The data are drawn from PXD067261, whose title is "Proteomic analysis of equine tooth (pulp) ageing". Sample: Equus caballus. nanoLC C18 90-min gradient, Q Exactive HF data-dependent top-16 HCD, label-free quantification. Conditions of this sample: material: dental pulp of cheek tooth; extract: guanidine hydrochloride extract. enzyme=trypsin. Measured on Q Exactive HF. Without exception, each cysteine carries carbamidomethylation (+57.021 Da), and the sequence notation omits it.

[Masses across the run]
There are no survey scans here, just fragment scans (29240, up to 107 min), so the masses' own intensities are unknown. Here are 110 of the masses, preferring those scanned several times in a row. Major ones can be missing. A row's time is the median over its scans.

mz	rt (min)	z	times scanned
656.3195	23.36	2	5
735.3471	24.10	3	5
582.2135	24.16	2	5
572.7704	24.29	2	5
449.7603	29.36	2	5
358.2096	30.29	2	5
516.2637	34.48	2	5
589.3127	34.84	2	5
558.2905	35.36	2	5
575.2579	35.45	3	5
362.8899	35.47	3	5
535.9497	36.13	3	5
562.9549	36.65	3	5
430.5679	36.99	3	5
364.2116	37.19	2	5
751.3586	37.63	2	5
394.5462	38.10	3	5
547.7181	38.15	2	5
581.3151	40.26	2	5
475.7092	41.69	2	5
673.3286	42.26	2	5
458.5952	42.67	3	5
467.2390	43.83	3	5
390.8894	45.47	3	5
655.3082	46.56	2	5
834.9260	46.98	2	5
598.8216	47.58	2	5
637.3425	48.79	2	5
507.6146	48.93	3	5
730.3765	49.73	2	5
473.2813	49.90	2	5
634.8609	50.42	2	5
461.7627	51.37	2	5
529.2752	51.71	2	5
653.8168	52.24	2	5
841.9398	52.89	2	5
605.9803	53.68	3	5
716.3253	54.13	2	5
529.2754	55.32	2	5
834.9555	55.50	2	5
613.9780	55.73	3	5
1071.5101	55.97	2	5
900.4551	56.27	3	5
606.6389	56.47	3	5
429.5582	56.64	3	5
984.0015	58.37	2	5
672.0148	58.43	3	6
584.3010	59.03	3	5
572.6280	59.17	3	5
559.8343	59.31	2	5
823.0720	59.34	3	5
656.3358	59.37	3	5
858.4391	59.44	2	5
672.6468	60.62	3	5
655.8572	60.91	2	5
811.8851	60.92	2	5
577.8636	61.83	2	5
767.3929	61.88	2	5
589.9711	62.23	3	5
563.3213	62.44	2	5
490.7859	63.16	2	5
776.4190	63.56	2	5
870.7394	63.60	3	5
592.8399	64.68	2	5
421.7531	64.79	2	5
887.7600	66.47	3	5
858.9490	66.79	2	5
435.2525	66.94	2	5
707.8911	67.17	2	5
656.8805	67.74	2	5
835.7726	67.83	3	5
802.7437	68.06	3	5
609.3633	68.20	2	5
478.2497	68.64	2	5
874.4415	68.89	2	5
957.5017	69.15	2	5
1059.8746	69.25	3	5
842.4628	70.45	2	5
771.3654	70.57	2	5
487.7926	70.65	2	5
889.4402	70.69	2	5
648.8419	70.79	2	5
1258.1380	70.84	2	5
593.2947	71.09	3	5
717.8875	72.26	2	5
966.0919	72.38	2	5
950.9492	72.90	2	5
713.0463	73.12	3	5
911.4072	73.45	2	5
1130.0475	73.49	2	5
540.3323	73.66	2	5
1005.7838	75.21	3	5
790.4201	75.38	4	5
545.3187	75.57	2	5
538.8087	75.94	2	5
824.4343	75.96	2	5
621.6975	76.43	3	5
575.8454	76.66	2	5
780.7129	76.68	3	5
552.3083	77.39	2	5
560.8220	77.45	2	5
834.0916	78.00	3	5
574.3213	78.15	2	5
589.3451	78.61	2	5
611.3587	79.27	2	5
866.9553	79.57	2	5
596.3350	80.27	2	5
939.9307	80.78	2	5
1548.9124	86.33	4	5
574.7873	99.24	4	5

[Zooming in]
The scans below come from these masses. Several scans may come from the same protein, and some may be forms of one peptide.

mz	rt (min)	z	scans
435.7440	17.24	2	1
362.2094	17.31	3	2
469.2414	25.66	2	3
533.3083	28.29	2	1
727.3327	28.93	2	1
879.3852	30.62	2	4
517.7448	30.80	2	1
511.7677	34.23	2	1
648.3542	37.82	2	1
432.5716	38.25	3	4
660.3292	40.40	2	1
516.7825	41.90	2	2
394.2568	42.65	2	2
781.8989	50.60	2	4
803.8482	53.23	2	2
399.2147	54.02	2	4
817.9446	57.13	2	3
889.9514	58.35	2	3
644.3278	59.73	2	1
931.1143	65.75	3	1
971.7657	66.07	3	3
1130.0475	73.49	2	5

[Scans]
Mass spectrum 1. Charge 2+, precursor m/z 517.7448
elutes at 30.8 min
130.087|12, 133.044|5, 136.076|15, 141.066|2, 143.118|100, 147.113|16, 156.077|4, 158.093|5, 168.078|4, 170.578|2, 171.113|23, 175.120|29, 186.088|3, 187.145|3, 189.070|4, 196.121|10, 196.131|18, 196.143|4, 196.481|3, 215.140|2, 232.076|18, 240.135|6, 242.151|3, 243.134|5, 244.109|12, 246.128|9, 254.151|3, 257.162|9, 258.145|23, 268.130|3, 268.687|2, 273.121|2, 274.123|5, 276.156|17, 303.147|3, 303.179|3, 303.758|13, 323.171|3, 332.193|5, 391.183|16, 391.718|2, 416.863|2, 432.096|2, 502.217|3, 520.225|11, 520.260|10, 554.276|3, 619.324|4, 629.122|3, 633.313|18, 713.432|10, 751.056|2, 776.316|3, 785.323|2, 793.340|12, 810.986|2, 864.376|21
Best candidate: GIACLEDEK
Match probability: 99%
Alternatives: n/a
Protein: Synemin (SYNM, A0A9L0S1K2)
Fragment assignments: a2 = 143.12, b2 = 171.11, y2-H2O = 258.15, y7 = 864.38, y5 = 633.31, int(AC) = 232.08, y2 = 276.16, y3 = 391.18, y1 = 147.11, y6 = 793.34, y1-NH3 = 130.09, y4 = 520.23, int(CL-CO) = 246.13, int(CL) = 274.12, immonium C(cam) = 133.04, int(LE) = 243.13, y4-H2O = 502.22, y6-NH3 = 776.32, b3 = 242.15, int(LE-CO) = 215.14

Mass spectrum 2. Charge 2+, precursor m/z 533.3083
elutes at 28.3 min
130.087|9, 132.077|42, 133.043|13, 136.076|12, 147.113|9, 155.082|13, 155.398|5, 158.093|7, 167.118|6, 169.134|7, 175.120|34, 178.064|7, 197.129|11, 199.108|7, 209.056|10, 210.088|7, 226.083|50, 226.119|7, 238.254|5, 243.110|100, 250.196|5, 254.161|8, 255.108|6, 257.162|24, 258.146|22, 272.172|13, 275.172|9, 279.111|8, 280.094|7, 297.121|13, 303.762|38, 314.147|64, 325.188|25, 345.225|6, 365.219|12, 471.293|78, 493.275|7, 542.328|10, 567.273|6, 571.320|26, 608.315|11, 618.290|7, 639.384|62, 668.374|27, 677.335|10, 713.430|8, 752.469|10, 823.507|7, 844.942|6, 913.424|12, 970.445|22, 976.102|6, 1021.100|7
Best candidate: NQALPAPVQK
Match probability: 99%
Alternatives: n/a
Protein: a variant or close relative of Immunoglobulin heavy constant mu (IGHM, A0A5F5PLA4)
Fragment assignments: b2 = 243.11, y4 = 471.29, b3 = 314.15, y6 = 639.38, b2-NH3 = 226.08, int(PVQ) = 325.19, y2-H2O = 257.16, y2-NH3 = 258.15, b3-NH3 = 297.12, int(PAPV) = 365.22, int(PV) = 197.13, y7 = 752.47, y5 = 542.33, y1 = 147.11, y1-NH3 = 130.09, y2 = 275.17, int(PV-CO) = 169.13, int(PAPVQ) = 493.28, y8 = 823.51

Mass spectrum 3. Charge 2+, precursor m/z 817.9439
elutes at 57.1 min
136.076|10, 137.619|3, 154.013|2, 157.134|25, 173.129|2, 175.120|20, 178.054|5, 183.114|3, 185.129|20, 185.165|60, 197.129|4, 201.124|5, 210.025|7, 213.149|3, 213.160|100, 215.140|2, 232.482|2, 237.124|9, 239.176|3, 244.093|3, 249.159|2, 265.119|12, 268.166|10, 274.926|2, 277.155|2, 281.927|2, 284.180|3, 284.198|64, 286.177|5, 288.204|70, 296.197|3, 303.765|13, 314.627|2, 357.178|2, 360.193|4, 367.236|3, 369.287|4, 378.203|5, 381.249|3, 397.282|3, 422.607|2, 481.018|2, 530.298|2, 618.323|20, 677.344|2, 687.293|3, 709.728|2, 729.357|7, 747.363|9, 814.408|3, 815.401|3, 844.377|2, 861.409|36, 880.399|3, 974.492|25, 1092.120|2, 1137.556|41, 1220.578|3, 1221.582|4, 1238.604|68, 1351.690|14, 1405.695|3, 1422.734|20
Best candidate: VLAITYLNESQDLR
Match probability: 99%
Alternatives: n/a
Protein: Histidine-rich glycoprotein (hrg, A0A915VF08)
Fragment assignments: b2 = 213.16, y2 = 288.20, y10 = 1238.60, b3 = 284.20, a2 = 185.17, y9 = 1137.56, y7 = 861.41, y8 = 974.49, int(LA-CO) = 157.13, y5 = 618.32, int(LA) = 185.13, y12 = 1422.73, y1 = 175.12, y11 = 1351.69, int(TY) = 265.12, int(AIT-H2O) = 268.17, immonium Y = 136.08, y6 = 747.36, int(TY-CO) = 237.12, y6-H2O = 729.36, int(ITY) = 378.20, int(AIT) = 286.18, int(IT-H2O) = 197.13, int(ITY-H2O) = 360.19, y10-NH3 = 1221.58, a4 = 369.29, b4 = 397.28, int(NE) = 244.09, y12-NH3 = 1405.70, int(LNE) = 357.18, y7-NH3 = 844.38, int(IT) = 215.14, int(YL-CO) = 249.16, int(YL) = 277.16

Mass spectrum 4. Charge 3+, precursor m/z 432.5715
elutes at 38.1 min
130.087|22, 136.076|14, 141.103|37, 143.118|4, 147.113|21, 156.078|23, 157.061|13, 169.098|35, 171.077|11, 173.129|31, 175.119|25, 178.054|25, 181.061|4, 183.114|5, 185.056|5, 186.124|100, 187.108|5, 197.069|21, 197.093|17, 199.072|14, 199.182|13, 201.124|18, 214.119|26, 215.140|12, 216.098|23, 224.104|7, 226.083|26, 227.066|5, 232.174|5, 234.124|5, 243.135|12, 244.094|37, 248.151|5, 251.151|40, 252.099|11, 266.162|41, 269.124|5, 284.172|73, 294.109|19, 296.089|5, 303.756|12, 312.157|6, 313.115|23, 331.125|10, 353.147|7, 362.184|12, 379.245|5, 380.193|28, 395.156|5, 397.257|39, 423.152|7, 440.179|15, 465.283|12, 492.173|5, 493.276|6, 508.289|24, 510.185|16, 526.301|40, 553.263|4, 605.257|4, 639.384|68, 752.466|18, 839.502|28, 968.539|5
Best candidate: NVNESLLELHK
Match probability: 99%
Alternatives: n/a
Protein: Ferritin heavy chain (FTH1, Q8MIP0)
Fragment assignments: a2 = 186.12, y2 = 284.17, y5 = 639.38, y2-H2O = 266.16, y4 = 526.30, int(LH) = 251.15, y3 = 397.26, int(NE) = 244.09, int(SL-CO) = 173.13, int(ELH) = 380.19, y7 = 839.50, int(NE-H2O) = 226.08, b2 = 214.12, y4-H2O = 508.29, int(NES-H2O) = 313.12, int(NE-CO) = 216.10, y1-NH3 = 130.09, y1 = 147.11, y6 = 752.47, int(SL) = 201.12, b2-NH3 = 197.09, b4-NH3 = 440.18, int(LE) = 243.14, int(ELH-H2O) = 362.18, int(LE-CO) = 215.14, int(NES) = 331.13, int(LELH) = 493.28, int(SL-H2O) = 183.11, y8 = 968.54, y3-H2O = 379.25

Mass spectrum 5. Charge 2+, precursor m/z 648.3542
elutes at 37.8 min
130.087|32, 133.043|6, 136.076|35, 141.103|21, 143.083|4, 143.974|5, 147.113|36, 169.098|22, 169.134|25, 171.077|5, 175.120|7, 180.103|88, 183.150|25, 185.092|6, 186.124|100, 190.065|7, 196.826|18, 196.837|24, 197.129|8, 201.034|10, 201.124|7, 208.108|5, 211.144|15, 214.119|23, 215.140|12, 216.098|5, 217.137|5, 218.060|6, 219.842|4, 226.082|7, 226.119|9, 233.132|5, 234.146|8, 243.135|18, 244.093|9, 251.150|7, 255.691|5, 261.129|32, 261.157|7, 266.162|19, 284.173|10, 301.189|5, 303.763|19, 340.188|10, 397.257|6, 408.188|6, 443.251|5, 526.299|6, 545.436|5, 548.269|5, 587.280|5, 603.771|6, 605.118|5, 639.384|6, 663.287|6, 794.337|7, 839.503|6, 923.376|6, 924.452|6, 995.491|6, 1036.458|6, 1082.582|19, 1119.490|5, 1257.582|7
The same neutral mass as scan 4, at another charge and at about the same time. The peaks in common include that scan's b2, y1, y2, y3, y4, y5 and y7.
Best candidate: NVNESLLELHK
Match probability: 99%
Alternatives: n/a
Protein: Ferritin heavy chain (FTH1, Q8MIP0)
Fragment assignments: a2 = 186.12, y1 = 147.11, y1-NH3 = 130.09, b2 = 214.12, y9 = 1082.58, y2-H2O = 266.16, y2 = 284.17, y7 = 839.50, y3 = 397.26, y4 = 526.30, y5 = 639.38, int(ESLL) = 443.25

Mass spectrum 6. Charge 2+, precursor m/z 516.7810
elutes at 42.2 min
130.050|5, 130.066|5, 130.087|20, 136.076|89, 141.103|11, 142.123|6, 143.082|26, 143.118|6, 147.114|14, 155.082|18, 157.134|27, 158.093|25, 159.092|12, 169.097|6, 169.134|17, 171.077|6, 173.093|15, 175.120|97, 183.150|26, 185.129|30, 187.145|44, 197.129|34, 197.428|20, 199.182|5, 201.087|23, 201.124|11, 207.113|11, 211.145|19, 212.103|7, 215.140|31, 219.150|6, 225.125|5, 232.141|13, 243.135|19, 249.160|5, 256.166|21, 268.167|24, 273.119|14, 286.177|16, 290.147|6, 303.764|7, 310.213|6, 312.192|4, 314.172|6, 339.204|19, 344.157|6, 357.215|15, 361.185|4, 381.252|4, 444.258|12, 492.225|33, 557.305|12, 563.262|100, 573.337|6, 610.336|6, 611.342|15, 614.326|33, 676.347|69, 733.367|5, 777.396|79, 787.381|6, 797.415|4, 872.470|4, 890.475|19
Best candidate: AALTLAMADR
Match probability: 99%
Alternatives: n/a
Protein: Synemin (SYNM, A0A9L0S1K2)
Fragment assignments: y5 = 563.26, y1 = 175.12, y7 = 777.40, y6 = 676.35, int(LT-CO) = 187.15, int(LT-H2O) = 197.13, y4 = 492.23, int(LT) = 215.14, int(AL) = 185.13, int(AL-CO) = 157.13, b2 = 143.08, y1-NH3 = 158.09, int(ALT-H2O) = 268.17, b3 = 256.17, b4-H2O = 339.20, y8 = 890.48, int(ALT) = 286.18, b4 = 357.22, y2-NH3 = 273.12, y3-NH3 = 344.16, y2 = 290.15, y8-H2O = 872.47, y3 = 361.19

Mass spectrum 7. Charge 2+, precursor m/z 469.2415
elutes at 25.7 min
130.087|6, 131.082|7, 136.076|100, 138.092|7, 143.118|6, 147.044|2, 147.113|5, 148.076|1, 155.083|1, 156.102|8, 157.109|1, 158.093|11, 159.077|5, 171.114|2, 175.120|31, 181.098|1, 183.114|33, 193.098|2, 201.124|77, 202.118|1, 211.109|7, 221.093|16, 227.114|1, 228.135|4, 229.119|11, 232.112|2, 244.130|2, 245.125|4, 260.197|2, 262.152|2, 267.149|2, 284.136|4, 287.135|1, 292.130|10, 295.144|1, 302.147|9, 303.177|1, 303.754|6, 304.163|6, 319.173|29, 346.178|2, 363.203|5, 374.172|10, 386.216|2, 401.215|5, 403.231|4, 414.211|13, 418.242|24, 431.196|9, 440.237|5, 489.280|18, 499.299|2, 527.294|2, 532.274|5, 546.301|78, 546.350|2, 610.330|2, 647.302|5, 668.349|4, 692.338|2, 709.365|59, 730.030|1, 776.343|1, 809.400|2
Best candidate: EVYGAVGSR
Match probability: 99%
Alternatives: n/a
Protein: Myelin protein P0 (MPZ, Q6WEB5)
Fragment assignments: immonium Y = 136.08, y6 = 546.30, a2 = 201.12, y7 = 709.37, y1 = 175.12, y3 = 319.17, y4 = 418.24, y5 = 489.28, int(YG) = 221.09, y1-NH3 = 158.09, b2 = 229.12, int(YGA) = 292.13, b3-H2O = 374.17, y3-NH3 = 302.15, b4-H2O = 431.20, b2-H2O = 211.11, int(AV-CO) = 143.12, y4-NH3 = 401.22, y2-NH3 = 245.13, int(GAV) = 228.14, int(AV) = 171.11, y7-NH3 = 692.34, int(VGS) = 244.13, y7-H2O++ = 346.18, int(YG-CO) = 193.10, y2 = 262.15, y1-H2O = 157.11

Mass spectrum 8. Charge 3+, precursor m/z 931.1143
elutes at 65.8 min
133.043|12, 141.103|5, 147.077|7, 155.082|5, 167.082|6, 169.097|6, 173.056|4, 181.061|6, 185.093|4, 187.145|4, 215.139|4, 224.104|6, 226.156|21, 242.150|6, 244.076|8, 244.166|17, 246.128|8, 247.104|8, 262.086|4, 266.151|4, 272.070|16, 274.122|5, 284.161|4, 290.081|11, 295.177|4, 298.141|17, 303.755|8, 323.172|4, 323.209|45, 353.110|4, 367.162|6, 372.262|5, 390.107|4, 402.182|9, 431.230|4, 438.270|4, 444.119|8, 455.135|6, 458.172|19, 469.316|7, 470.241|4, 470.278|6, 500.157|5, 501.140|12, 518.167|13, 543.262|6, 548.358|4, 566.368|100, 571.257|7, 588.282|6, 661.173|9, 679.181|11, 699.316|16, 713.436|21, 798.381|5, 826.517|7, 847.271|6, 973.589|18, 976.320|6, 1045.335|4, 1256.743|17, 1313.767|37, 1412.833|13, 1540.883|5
Best candidate: CGGCPTCPECLSVGPSVFIFPPKPK
Match probability: 90%
Alternatives: n/a
Protein: a variant or close relative of Immunoglobulin heavy constant mu (IGHM, A0A5F5PLA4)
Fragment assignments: y5 = 566.37, int(PPK) = 323.21, y12 = 1313.77, y6 = 713.44, y2-H2O = 226.16, y8 = 973.59, y2 = 244.17, y11 = 1256.74, y13 = 1412.83, a1 = 133.04, y4 = 469.32, y7 = 826.52, int(FPPK) = 470.28, y3 = 372.26, int(PSV) = 284.16, int(PSV-H2O) = 266.15, int(PSVF) = 431.23

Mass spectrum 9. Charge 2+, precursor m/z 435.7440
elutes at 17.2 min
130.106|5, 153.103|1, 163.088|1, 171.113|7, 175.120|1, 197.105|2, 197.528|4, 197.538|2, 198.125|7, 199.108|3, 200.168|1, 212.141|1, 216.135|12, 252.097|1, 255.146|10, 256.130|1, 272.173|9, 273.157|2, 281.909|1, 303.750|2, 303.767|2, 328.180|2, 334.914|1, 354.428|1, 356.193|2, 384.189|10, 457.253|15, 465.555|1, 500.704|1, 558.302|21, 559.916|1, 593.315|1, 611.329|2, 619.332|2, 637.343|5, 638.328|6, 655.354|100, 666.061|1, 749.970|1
Best candidate: SKPTGQPR
Match probability: 99%
Alternatives: n/a
Protein: Immunoglobulin heavy constant mu (IGHM, A0A5F5PLA4)
Fragment assignments: y6 = 655.35, y5 = 558.30, y4 = 457.25, b2 = 216.14, int(PTGQ) = 384.19, y2-NH3 = 255.15, y2 = 272.17, b2-H2O = 198.13, y6-NH3 = 638.33, y6-H2O = 637.34, b2-NH3 = 199.11, y6++ = 328.18, y1 = 175.12, int(PTG) = 256.13

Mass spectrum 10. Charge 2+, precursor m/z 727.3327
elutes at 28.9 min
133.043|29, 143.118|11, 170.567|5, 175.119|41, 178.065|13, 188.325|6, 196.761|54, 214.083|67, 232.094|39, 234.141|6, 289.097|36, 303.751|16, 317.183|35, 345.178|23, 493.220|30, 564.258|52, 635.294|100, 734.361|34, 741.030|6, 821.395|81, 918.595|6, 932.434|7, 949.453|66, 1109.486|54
Best candidate: SSGLCQSVAASCAR
Match probability: 99%
Alternatives: n/a
Protein: Microfibril associated protein 2 (MFAP2, A0A9L0T4M4)
Fragment assignments: y6 = 635.29, y8 = 821.40, b3-H2O = 214.08, y9 = 949.45, y10 = 1109.49, y5 = 564.26, y1 = 175.12, b3 = 232.09, int(CQ) = 289.10, a4 = 317.18, y7 = 734.36, y4 = 493.22, immonium C(cam) = 133.04, b4 = 345.18, y9-NH3 = 932.43

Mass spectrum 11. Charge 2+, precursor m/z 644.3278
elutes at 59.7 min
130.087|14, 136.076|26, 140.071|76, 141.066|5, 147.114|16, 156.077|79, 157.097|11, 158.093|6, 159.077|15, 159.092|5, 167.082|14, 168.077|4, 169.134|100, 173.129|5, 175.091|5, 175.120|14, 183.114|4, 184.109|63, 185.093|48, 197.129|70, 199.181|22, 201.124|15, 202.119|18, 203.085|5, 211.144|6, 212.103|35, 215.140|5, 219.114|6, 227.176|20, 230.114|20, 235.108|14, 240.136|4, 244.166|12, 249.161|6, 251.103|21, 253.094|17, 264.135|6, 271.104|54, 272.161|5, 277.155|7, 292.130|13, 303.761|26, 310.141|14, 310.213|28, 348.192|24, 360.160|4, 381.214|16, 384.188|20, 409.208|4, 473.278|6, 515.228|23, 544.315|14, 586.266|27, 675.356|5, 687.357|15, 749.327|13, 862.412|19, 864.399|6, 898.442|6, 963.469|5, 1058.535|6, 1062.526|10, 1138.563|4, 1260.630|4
Best candidate: QTPVLYAMLDH
Match probability: 99%
Alternatives: n/a
Protein: Myelin protein P0 (MPZ, Q6WEB5)
Fragment assignments: y1 = 156.08, y2 = 271.10, b2-H2O = 212.10, int(PVL) = 310.21, y5 = 586.27, immonium Y = 136.08, int(LYA) = 348.19, y4 = 515.23, y3 = 384.19, b2 = 230.11, y7 = 862.41, a2 = 202.12, y2-H2O = 253.09, int(PVLYA) = 544.32, b3-NH3 = 310.14, y6 = 749.33, y9 = 1058.54, int(PVLY) = 473.28, int(PVLYAM) = 675.36, b4-NH3 = 409.21, int(MLD) = 360.16

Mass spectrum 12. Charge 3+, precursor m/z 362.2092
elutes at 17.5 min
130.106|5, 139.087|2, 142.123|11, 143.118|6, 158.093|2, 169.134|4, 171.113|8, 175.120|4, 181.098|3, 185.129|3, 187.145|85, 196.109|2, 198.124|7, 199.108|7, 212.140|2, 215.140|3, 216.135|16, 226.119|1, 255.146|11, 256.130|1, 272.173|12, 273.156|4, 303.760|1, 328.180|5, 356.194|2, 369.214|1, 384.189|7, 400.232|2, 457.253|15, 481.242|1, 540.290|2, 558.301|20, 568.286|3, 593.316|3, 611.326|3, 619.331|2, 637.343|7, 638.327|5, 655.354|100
Compared with scan 9, the neutral mass is about 214.13 Da heavier. The peaks in common include that scan's y1, y2, y4, y5, y6 and y6++.
Best candidate: TISKPTGQPR
Match probability: 99%
Alternatives: n/a
Protein: Immunoglobulin heavy constant mu (IGHM, A0A5F5PLA4)
Fragment assignments: y6 = 655.35, a2 = 187.15, y5 = 558.30, int(SK) = 216.14, y4 = 457.25, y2 = 272.17, y2-NH3 = 255.15, int(PT-CO) = 171.11, int(PT) = 199.11, int(QP-CO) = 198.12, y6-H2O = 637.34, int(PTGQ) = 384.19, y6-NH3 = 638.33, y6++ = 328.18, y1 = 175.12, b2 = 215.14, int(PT-H2O) = 181.10, y5-H2O = 540.29, y1-NH3 = 158.09, y3 = 400.23, int(QP) = 226.12, int(PTGQP) = 481.24, int(PTG) = 256.13

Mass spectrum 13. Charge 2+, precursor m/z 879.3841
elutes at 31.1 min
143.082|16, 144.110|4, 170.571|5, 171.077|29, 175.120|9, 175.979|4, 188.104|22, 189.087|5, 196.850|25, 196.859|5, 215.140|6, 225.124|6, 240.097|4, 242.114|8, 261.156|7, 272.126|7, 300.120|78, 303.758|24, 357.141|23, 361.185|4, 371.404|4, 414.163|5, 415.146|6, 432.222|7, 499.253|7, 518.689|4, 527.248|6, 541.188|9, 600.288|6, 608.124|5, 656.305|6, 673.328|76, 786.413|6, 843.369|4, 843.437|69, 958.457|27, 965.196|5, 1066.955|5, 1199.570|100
Best candidate: not identified

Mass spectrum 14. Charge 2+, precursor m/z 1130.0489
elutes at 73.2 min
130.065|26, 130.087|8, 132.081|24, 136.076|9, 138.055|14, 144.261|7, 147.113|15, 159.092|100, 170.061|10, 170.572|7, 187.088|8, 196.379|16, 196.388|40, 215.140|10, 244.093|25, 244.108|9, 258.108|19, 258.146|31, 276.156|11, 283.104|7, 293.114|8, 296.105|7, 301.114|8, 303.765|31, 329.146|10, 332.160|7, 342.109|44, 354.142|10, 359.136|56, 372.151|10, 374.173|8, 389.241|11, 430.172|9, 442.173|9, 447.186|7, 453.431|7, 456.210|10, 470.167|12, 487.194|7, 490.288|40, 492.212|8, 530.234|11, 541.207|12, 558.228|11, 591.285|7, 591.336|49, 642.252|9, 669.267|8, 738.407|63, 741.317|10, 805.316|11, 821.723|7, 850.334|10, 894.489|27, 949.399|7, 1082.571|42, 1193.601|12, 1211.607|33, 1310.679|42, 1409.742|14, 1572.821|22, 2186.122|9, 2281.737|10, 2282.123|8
Best candidate: WGDAGAEYVVESTGVFTTLEK
Match probability: 99%
Alternatives: n/a
Protein: Glyceraldehyde-3-phosphate dehydrogenase (GAPDH, A0A9L0SCR2)
Fragment assignments: immonium W = 159.09, y6 = 738.41, b3 = 359.14, y5 = 591.34, y10 = 1082.57, y12 = 1310.68, y4 = 490.29, y11 = 1211.61, y2-H2O = 258.15, y8 = 894.49, int(GDA) = 244.09, y14 = 1572.82, int(GAE) = 258.11, y1 = 147.11, y13 = 1409.74, y11-H2O = 1193.60, y2 = 276.16, y3 = 389.24, b6 = 558.23, a6 = 530.23, int(TL) = 215.14, b8 = 850.33, int(AGAE) = 329.15, b2 = 244.11, b4 = 430.17, immonium Y = 136.08, int(GDAG) = 301.11, b7-H2O = 669.27, int(EY) = 293.11, y1-NH3 = 130.09, b9 = 949.40, b5 = 487.19

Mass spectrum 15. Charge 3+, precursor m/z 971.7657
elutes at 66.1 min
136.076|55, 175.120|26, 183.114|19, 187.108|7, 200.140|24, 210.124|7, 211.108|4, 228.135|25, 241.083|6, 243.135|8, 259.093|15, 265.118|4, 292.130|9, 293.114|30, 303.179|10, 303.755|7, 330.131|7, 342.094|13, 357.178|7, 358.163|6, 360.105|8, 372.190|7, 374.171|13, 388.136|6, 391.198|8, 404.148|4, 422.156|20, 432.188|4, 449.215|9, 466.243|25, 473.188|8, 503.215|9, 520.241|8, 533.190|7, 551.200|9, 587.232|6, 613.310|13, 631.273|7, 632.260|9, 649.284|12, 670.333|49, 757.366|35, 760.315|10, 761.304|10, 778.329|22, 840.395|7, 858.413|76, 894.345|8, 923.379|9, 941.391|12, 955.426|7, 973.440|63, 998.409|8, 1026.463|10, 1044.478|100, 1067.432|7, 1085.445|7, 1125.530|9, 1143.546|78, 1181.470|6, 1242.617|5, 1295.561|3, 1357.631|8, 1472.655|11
Best candidate: QVYEEEYGSNLEDDVVADTSGFYQR
Match probability: 99%
Alternatives: n/a
Protein: Annexin (ANXA5, A0A3Q2I5B6)
Fragment assignments: y9 = 1044.48, y10 = 1143.55, y7 = 858.41, y8 = 973.44, immonium Y = 136.08, y5 = 670.33, y6 = 757.37, int(YE) = 293.11, y1 = 175.12, b2 = 228.14, y3 = 466.24, a2 = 200.14, b6 = 778.33, int(YEE) = 422.16, int(EE) = 259.09, b3-NH3 = 374.17, int(EDD-H2O) = 342.09, y4 = 613.31, b7 = 941.39, b5 = 649.28, y2 = 303.18, y9-H2O = 1026.46, b6-NH3 = 761.30, b6-H2O = 760.32, y10-H2O = 1125.53, int(YQ) = 292.13, int(YEEE) = 551.20, y3-NH3 = 449.22, b7-H2O = 923.38, b5-NH3 = 632.26, b4-NH3 = 503.22, int(LEDD) = 473.19, int(EDD) = 360.11, b4 = 520.24, b8 = 998.41, y12 = 1357.63, int(LE) = 243.14, b3 = 391.20, b5-H2O = 631.27, b2-H2O = 210.12, int(GSNL) = 372.19, b9-H2O = 1067.43, int(NLE) = 357.18, int(DDV) = 330.13, b9 = 1085.45, y7-H2O = 840.40, y8-H2O = 955.43, int(EEE) = 388.14, b10-H2O = 1181.47, int(EE-H2O) = 241.08, int(LED) = 358.16, y11 = 1242.62, b2-NH3 = 211.11, int(YEE-H2O) = 404.15, int(YE-CO) = 265.12

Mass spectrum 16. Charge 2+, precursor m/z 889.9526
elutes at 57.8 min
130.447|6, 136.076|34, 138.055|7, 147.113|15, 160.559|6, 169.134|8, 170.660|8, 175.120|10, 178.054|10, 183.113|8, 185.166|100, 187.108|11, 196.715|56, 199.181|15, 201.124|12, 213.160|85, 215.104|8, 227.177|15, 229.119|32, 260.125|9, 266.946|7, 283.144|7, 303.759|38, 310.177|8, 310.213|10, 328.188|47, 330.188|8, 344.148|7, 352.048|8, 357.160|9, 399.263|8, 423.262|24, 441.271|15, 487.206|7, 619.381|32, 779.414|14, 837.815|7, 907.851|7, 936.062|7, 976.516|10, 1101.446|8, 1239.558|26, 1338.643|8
Best candidate: LVLDVEESDCPVLYK
Match probability: 98%
Alternatives: n/a
Protein: Histidine-rich glycoprotein (hrg, A0A915VF08)
Fragment assignments: a2 = 185.17, b2 = 213.16, int(VLD) = 328.19, immonium Y = 136.08, y5 = 619.38, int(LD) = 229.12, y10 = 1239.56, y3 = 423.26, b4 = 441.27, y1 = 147.11, y6 = 779.41, int(LD-CO) = 201.12, int(DV-CO) = 187.11, int(PVL) = 310.21, int(CPV) = 357.16, y2 = 310.18, int(DV) = 215.10, int(DVE) = 344.15

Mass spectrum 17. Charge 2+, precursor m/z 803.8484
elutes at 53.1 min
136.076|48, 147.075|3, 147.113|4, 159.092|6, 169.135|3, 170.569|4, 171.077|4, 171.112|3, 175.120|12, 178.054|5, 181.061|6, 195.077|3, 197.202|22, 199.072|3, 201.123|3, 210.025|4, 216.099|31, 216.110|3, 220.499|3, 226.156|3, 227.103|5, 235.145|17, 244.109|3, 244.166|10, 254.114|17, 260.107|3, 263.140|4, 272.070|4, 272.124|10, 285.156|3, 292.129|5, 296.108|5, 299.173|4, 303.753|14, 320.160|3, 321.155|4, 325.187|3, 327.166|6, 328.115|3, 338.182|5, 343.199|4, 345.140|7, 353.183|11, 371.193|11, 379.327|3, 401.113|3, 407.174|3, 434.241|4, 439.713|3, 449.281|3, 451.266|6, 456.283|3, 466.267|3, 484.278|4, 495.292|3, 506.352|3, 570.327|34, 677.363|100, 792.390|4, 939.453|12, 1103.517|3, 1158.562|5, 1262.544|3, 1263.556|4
Best candidate: SQECYFDPELYR
Match probability: 99%
Alternatives: n/a
Protein: Laminin subunit gamma-1 (LAMC1, F7CV04)
Fragment assignments: y5 = 677.36, immonium Y = 136.08, b2 = 216.10, y7 = 939.45, y1 = 175.12, b3 = 345.14, y3 = 451.27, y2 = 338.18, int(PE) = 227.10, y6 = 792.39, y9 13C = 1263.56, y2-NH3 = 321.16, y3-NH3 = 434.24, y9 = 1262.54, b3-NH3 = 328.12, b2-NH3 = 199.07

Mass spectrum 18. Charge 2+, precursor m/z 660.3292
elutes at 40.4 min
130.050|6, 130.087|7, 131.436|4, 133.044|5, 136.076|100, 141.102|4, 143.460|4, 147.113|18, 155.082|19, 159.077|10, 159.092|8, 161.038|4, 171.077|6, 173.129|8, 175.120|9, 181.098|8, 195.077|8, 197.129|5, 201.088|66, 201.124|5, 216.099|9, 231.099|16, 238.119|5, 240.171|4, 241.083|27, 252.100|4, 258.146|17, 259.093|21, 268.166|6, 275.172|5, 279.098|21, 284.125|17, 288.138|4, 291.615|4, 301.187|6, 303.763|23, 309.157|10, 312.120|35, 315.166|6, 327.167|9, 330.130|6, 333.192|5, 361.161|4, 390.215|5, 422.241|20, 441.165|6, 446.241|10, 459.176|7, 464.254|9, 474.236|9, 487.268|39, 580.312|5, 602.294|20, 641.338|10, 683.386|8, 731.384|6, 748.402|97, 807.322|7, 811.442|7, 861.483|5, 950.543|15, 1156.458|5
Best candidate: EEAEIPASAFQK
Match probability: 99%
Alternatives: n/a
Protein: Caveolae associated protein 3 (CAVIN3, F7DT73)
Fragment assignments: y7 = 748.40, b3-H2O = 312.12, b2-H2O = 241.08, b2 = 259.09, y3 = 422.24, int(PASAFQ) = 602.29, y1 = 147.11, y2-NH3 = 258.15, a2 = 231.10, int(PASAF) = 474.24, int(PASA) = 327.17, b4 = 459.18, y1-NH3 = 130.09, b4-H2O = 441.17, b3 = 330.13, y5 = 580.31, y8 = 861.48, y2 = 275.17

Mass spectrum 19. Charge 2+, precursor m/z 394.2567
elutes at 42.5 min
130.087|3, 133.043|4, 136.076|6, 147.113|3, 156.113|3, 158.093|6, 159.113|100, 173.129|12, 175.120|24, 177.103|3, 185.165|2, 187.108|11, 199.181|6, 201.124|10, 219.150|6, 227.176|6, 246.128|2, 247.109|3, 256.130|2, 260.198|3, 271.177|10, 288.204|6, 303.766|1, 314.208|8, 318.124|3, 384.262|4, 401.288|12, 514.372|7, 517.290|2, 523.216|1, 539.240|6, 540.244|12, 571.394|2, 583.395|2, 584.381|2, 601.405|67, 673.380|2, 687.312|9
Best candidate: SVSLLIR
Match probability: 90%
Alternatives: n/a
Fragment assignments: a2 = 159.11, y5 = 601.41, y1 = 175.12, int(SL-CO) = 173.13, y3 = 401.29, b2 = 187.11, int(SL) = 201.12, y2-NH3 = 271.18, int(SLL) = 314.21, y4 = 514.37, y1-NH3 = 158.09, int(LL-CO) = 199.18, y2 = 288.20, int(LL) = 227.18, y3-NH3 = 384.26, b3-H2O = 256.13, y5-NH3 = 584.38, y5-H2O = 583.40

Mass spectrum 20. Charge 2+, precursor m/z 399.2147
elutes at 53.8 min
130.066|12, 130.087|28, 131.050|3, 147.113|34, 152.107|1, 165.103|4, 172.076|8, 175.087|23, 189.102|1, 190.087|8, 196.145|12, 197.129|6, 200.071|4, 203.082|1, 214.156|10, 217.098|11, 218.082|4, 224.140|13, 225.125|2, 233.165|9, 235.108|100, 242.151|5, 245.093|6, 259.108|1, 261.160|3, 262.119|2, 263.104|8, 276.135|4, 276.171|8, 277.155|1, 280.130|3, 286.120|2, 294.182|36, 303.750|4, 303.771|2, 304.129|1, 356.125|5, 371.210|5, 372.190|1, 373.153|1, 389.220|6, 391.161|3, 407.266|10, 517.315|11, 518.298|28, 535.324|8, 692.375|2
Best candidate: no peptide assigned

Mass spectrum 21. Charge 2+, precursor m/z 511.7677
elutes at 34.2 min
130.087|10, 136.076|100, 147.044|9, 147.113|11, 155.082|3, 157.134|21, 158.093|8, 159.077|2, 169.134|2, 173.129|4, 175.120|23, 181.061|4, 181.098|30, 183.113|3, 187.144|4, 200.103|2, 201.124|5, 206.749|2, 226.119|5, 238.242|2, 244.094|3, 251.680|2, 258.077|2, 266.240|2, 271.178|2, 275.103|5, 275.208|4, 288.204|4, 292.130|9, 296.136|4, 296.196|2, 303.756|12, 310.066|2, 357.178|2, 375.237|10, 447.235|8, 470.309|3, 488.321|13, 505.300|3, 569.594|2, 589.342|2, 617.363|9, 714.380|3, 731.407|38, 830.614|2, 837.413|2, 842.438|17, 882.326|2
Best candidate: YQNELSLR
Match probability: 99%
Alternatives: n/a
Protein: Xanthine dehydrogenase/oxidase (LOC100054601, A0A3Q2H3V8)
Fragment assignments: immonium Y = 136.08, y6 = 731.41, y1 = 175.12, y7-NH3 = 842.44, y4 = 488.32, y3 = 375.24, b2 = 292.13, y5 = 617.36, y1-NH3 = 158.09, b2-NH3 = 275.10, int(LS) = 201.12, y2 = 288.20, int(LS-CO) = 173.13, int(LS-H2O) = 183.11, y4-H2O = 470.31, int(NE) = 244.09, y6-NH3 = 714.38, int(NEL) = 357.18, y2-NH3 = 271.18

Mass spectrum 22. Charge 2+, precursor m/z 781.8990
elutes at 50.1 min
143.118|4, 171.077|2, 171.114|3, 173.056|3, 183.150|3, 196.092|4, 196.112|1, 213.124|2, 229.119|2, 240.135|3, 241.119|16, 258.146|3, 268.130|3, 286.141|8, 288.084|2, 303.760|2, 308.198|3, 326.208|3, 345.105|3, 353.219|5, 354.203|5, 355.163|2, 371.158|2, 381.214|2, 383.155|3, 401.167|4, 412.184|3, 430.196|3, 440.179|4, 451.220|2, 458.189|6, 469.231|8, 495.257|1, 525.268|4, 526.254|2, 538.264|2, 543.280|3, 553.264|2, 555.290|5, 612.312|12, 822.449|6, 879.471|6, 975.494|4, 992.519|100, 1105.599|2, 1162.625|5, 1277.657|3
Best candidate: DGTPSLFDWLLELG
Match probability: 80%
Alternatives: n/a
Protein: SPHK1 interactor, AKAP domain containing (SPHKAP, A0A3Q2L1K3), if the peptide is right
Fragment assignments: y8 = 992.52, int(TPS) = 286.14, b5 = 458.19, b5-H2O = 440.18, b2 = 173.06, y2-H2O = 171.11, int(TPS-H2O) = 268.13, a5 = 430.20, y9 = 1105.60, b6-H2O = 553.26, b4 = 371.16

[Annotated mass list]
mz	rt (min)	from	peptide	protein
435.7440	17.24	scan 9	SKPTGQPR	IGHM
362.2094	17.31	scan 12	TISKPTGQPR	IGHM
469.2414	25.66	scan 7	EVYGAVGSR	MPZ
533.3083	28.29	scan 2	NQALPAPVQK	a variant or close relative of IGHM
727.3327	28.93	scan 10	SSGLCQSVAASCAR	MFAP2
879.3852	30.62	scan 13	unknown	-
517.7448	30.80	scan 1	GIACLEDEK	SYNM
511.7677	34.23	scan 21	YQNELSLR	Xanthine dehydrogenase/oxidase (A0A3Q2H3V8)
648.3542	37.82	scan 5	NVNESLLELHK	FTH1
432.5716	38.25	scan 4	NVNESLLELHK	FTH1
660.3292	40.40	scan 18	EEAEIPASAFQK	CAVIN3
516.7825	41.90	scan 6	AALTLAMADR	SYNM
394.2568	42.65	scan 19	SVSLLIR	-
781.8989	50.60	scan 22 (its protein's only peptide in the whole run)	DGTPSLFDWLLELG (uncertain)	SPHKAP, if the peptide is right (rests on one peptide)
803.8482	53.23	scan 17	SQECYFDPELYR	LAMC1
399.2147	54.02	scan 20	unknown	-
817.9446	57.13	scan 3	VLAITYLNESQDLR	hrg
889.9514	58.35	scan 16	LVLDVEESDCPVLYK	hrg
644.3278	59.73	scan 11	QTPVLYAMLDH	MPZ
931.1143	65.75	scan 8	CGGCPTCPECLSVGPSVFIFPPKPK	a variant or close relative of IGHM
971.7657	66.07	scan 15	QVYEEEYGSNLEDDVVADTSGFYQR	ANXA5
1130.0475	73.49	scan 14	WGDAGAEYVVESTGVFTTLEK	GAPDH

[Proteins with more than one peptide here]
- Scans 1 and 6: 2 peptides of Synemin (SYNM, A0A9L0S1K2). These scans cover residues 272-290 of its 1568 residues.
- Scans 2, 8, 9 and 12: 4 peptides of Immunoglobulin heavy constant mu (IGHM, A0A5F5PLA4) or of its close relatives.
- Scans 3 and 16: 2 peptides of Histidine-rich glycoprotein (hrg, A0A915VF08). These scans cover residues 72-86 and 110-123 of its 509 residues.
- Scans 7 and 11: 2 peptides of Myelin protein P0 (MPZ, Q6WEB5). These scans cover residues 37-45 and 215-225 of its 248 residues.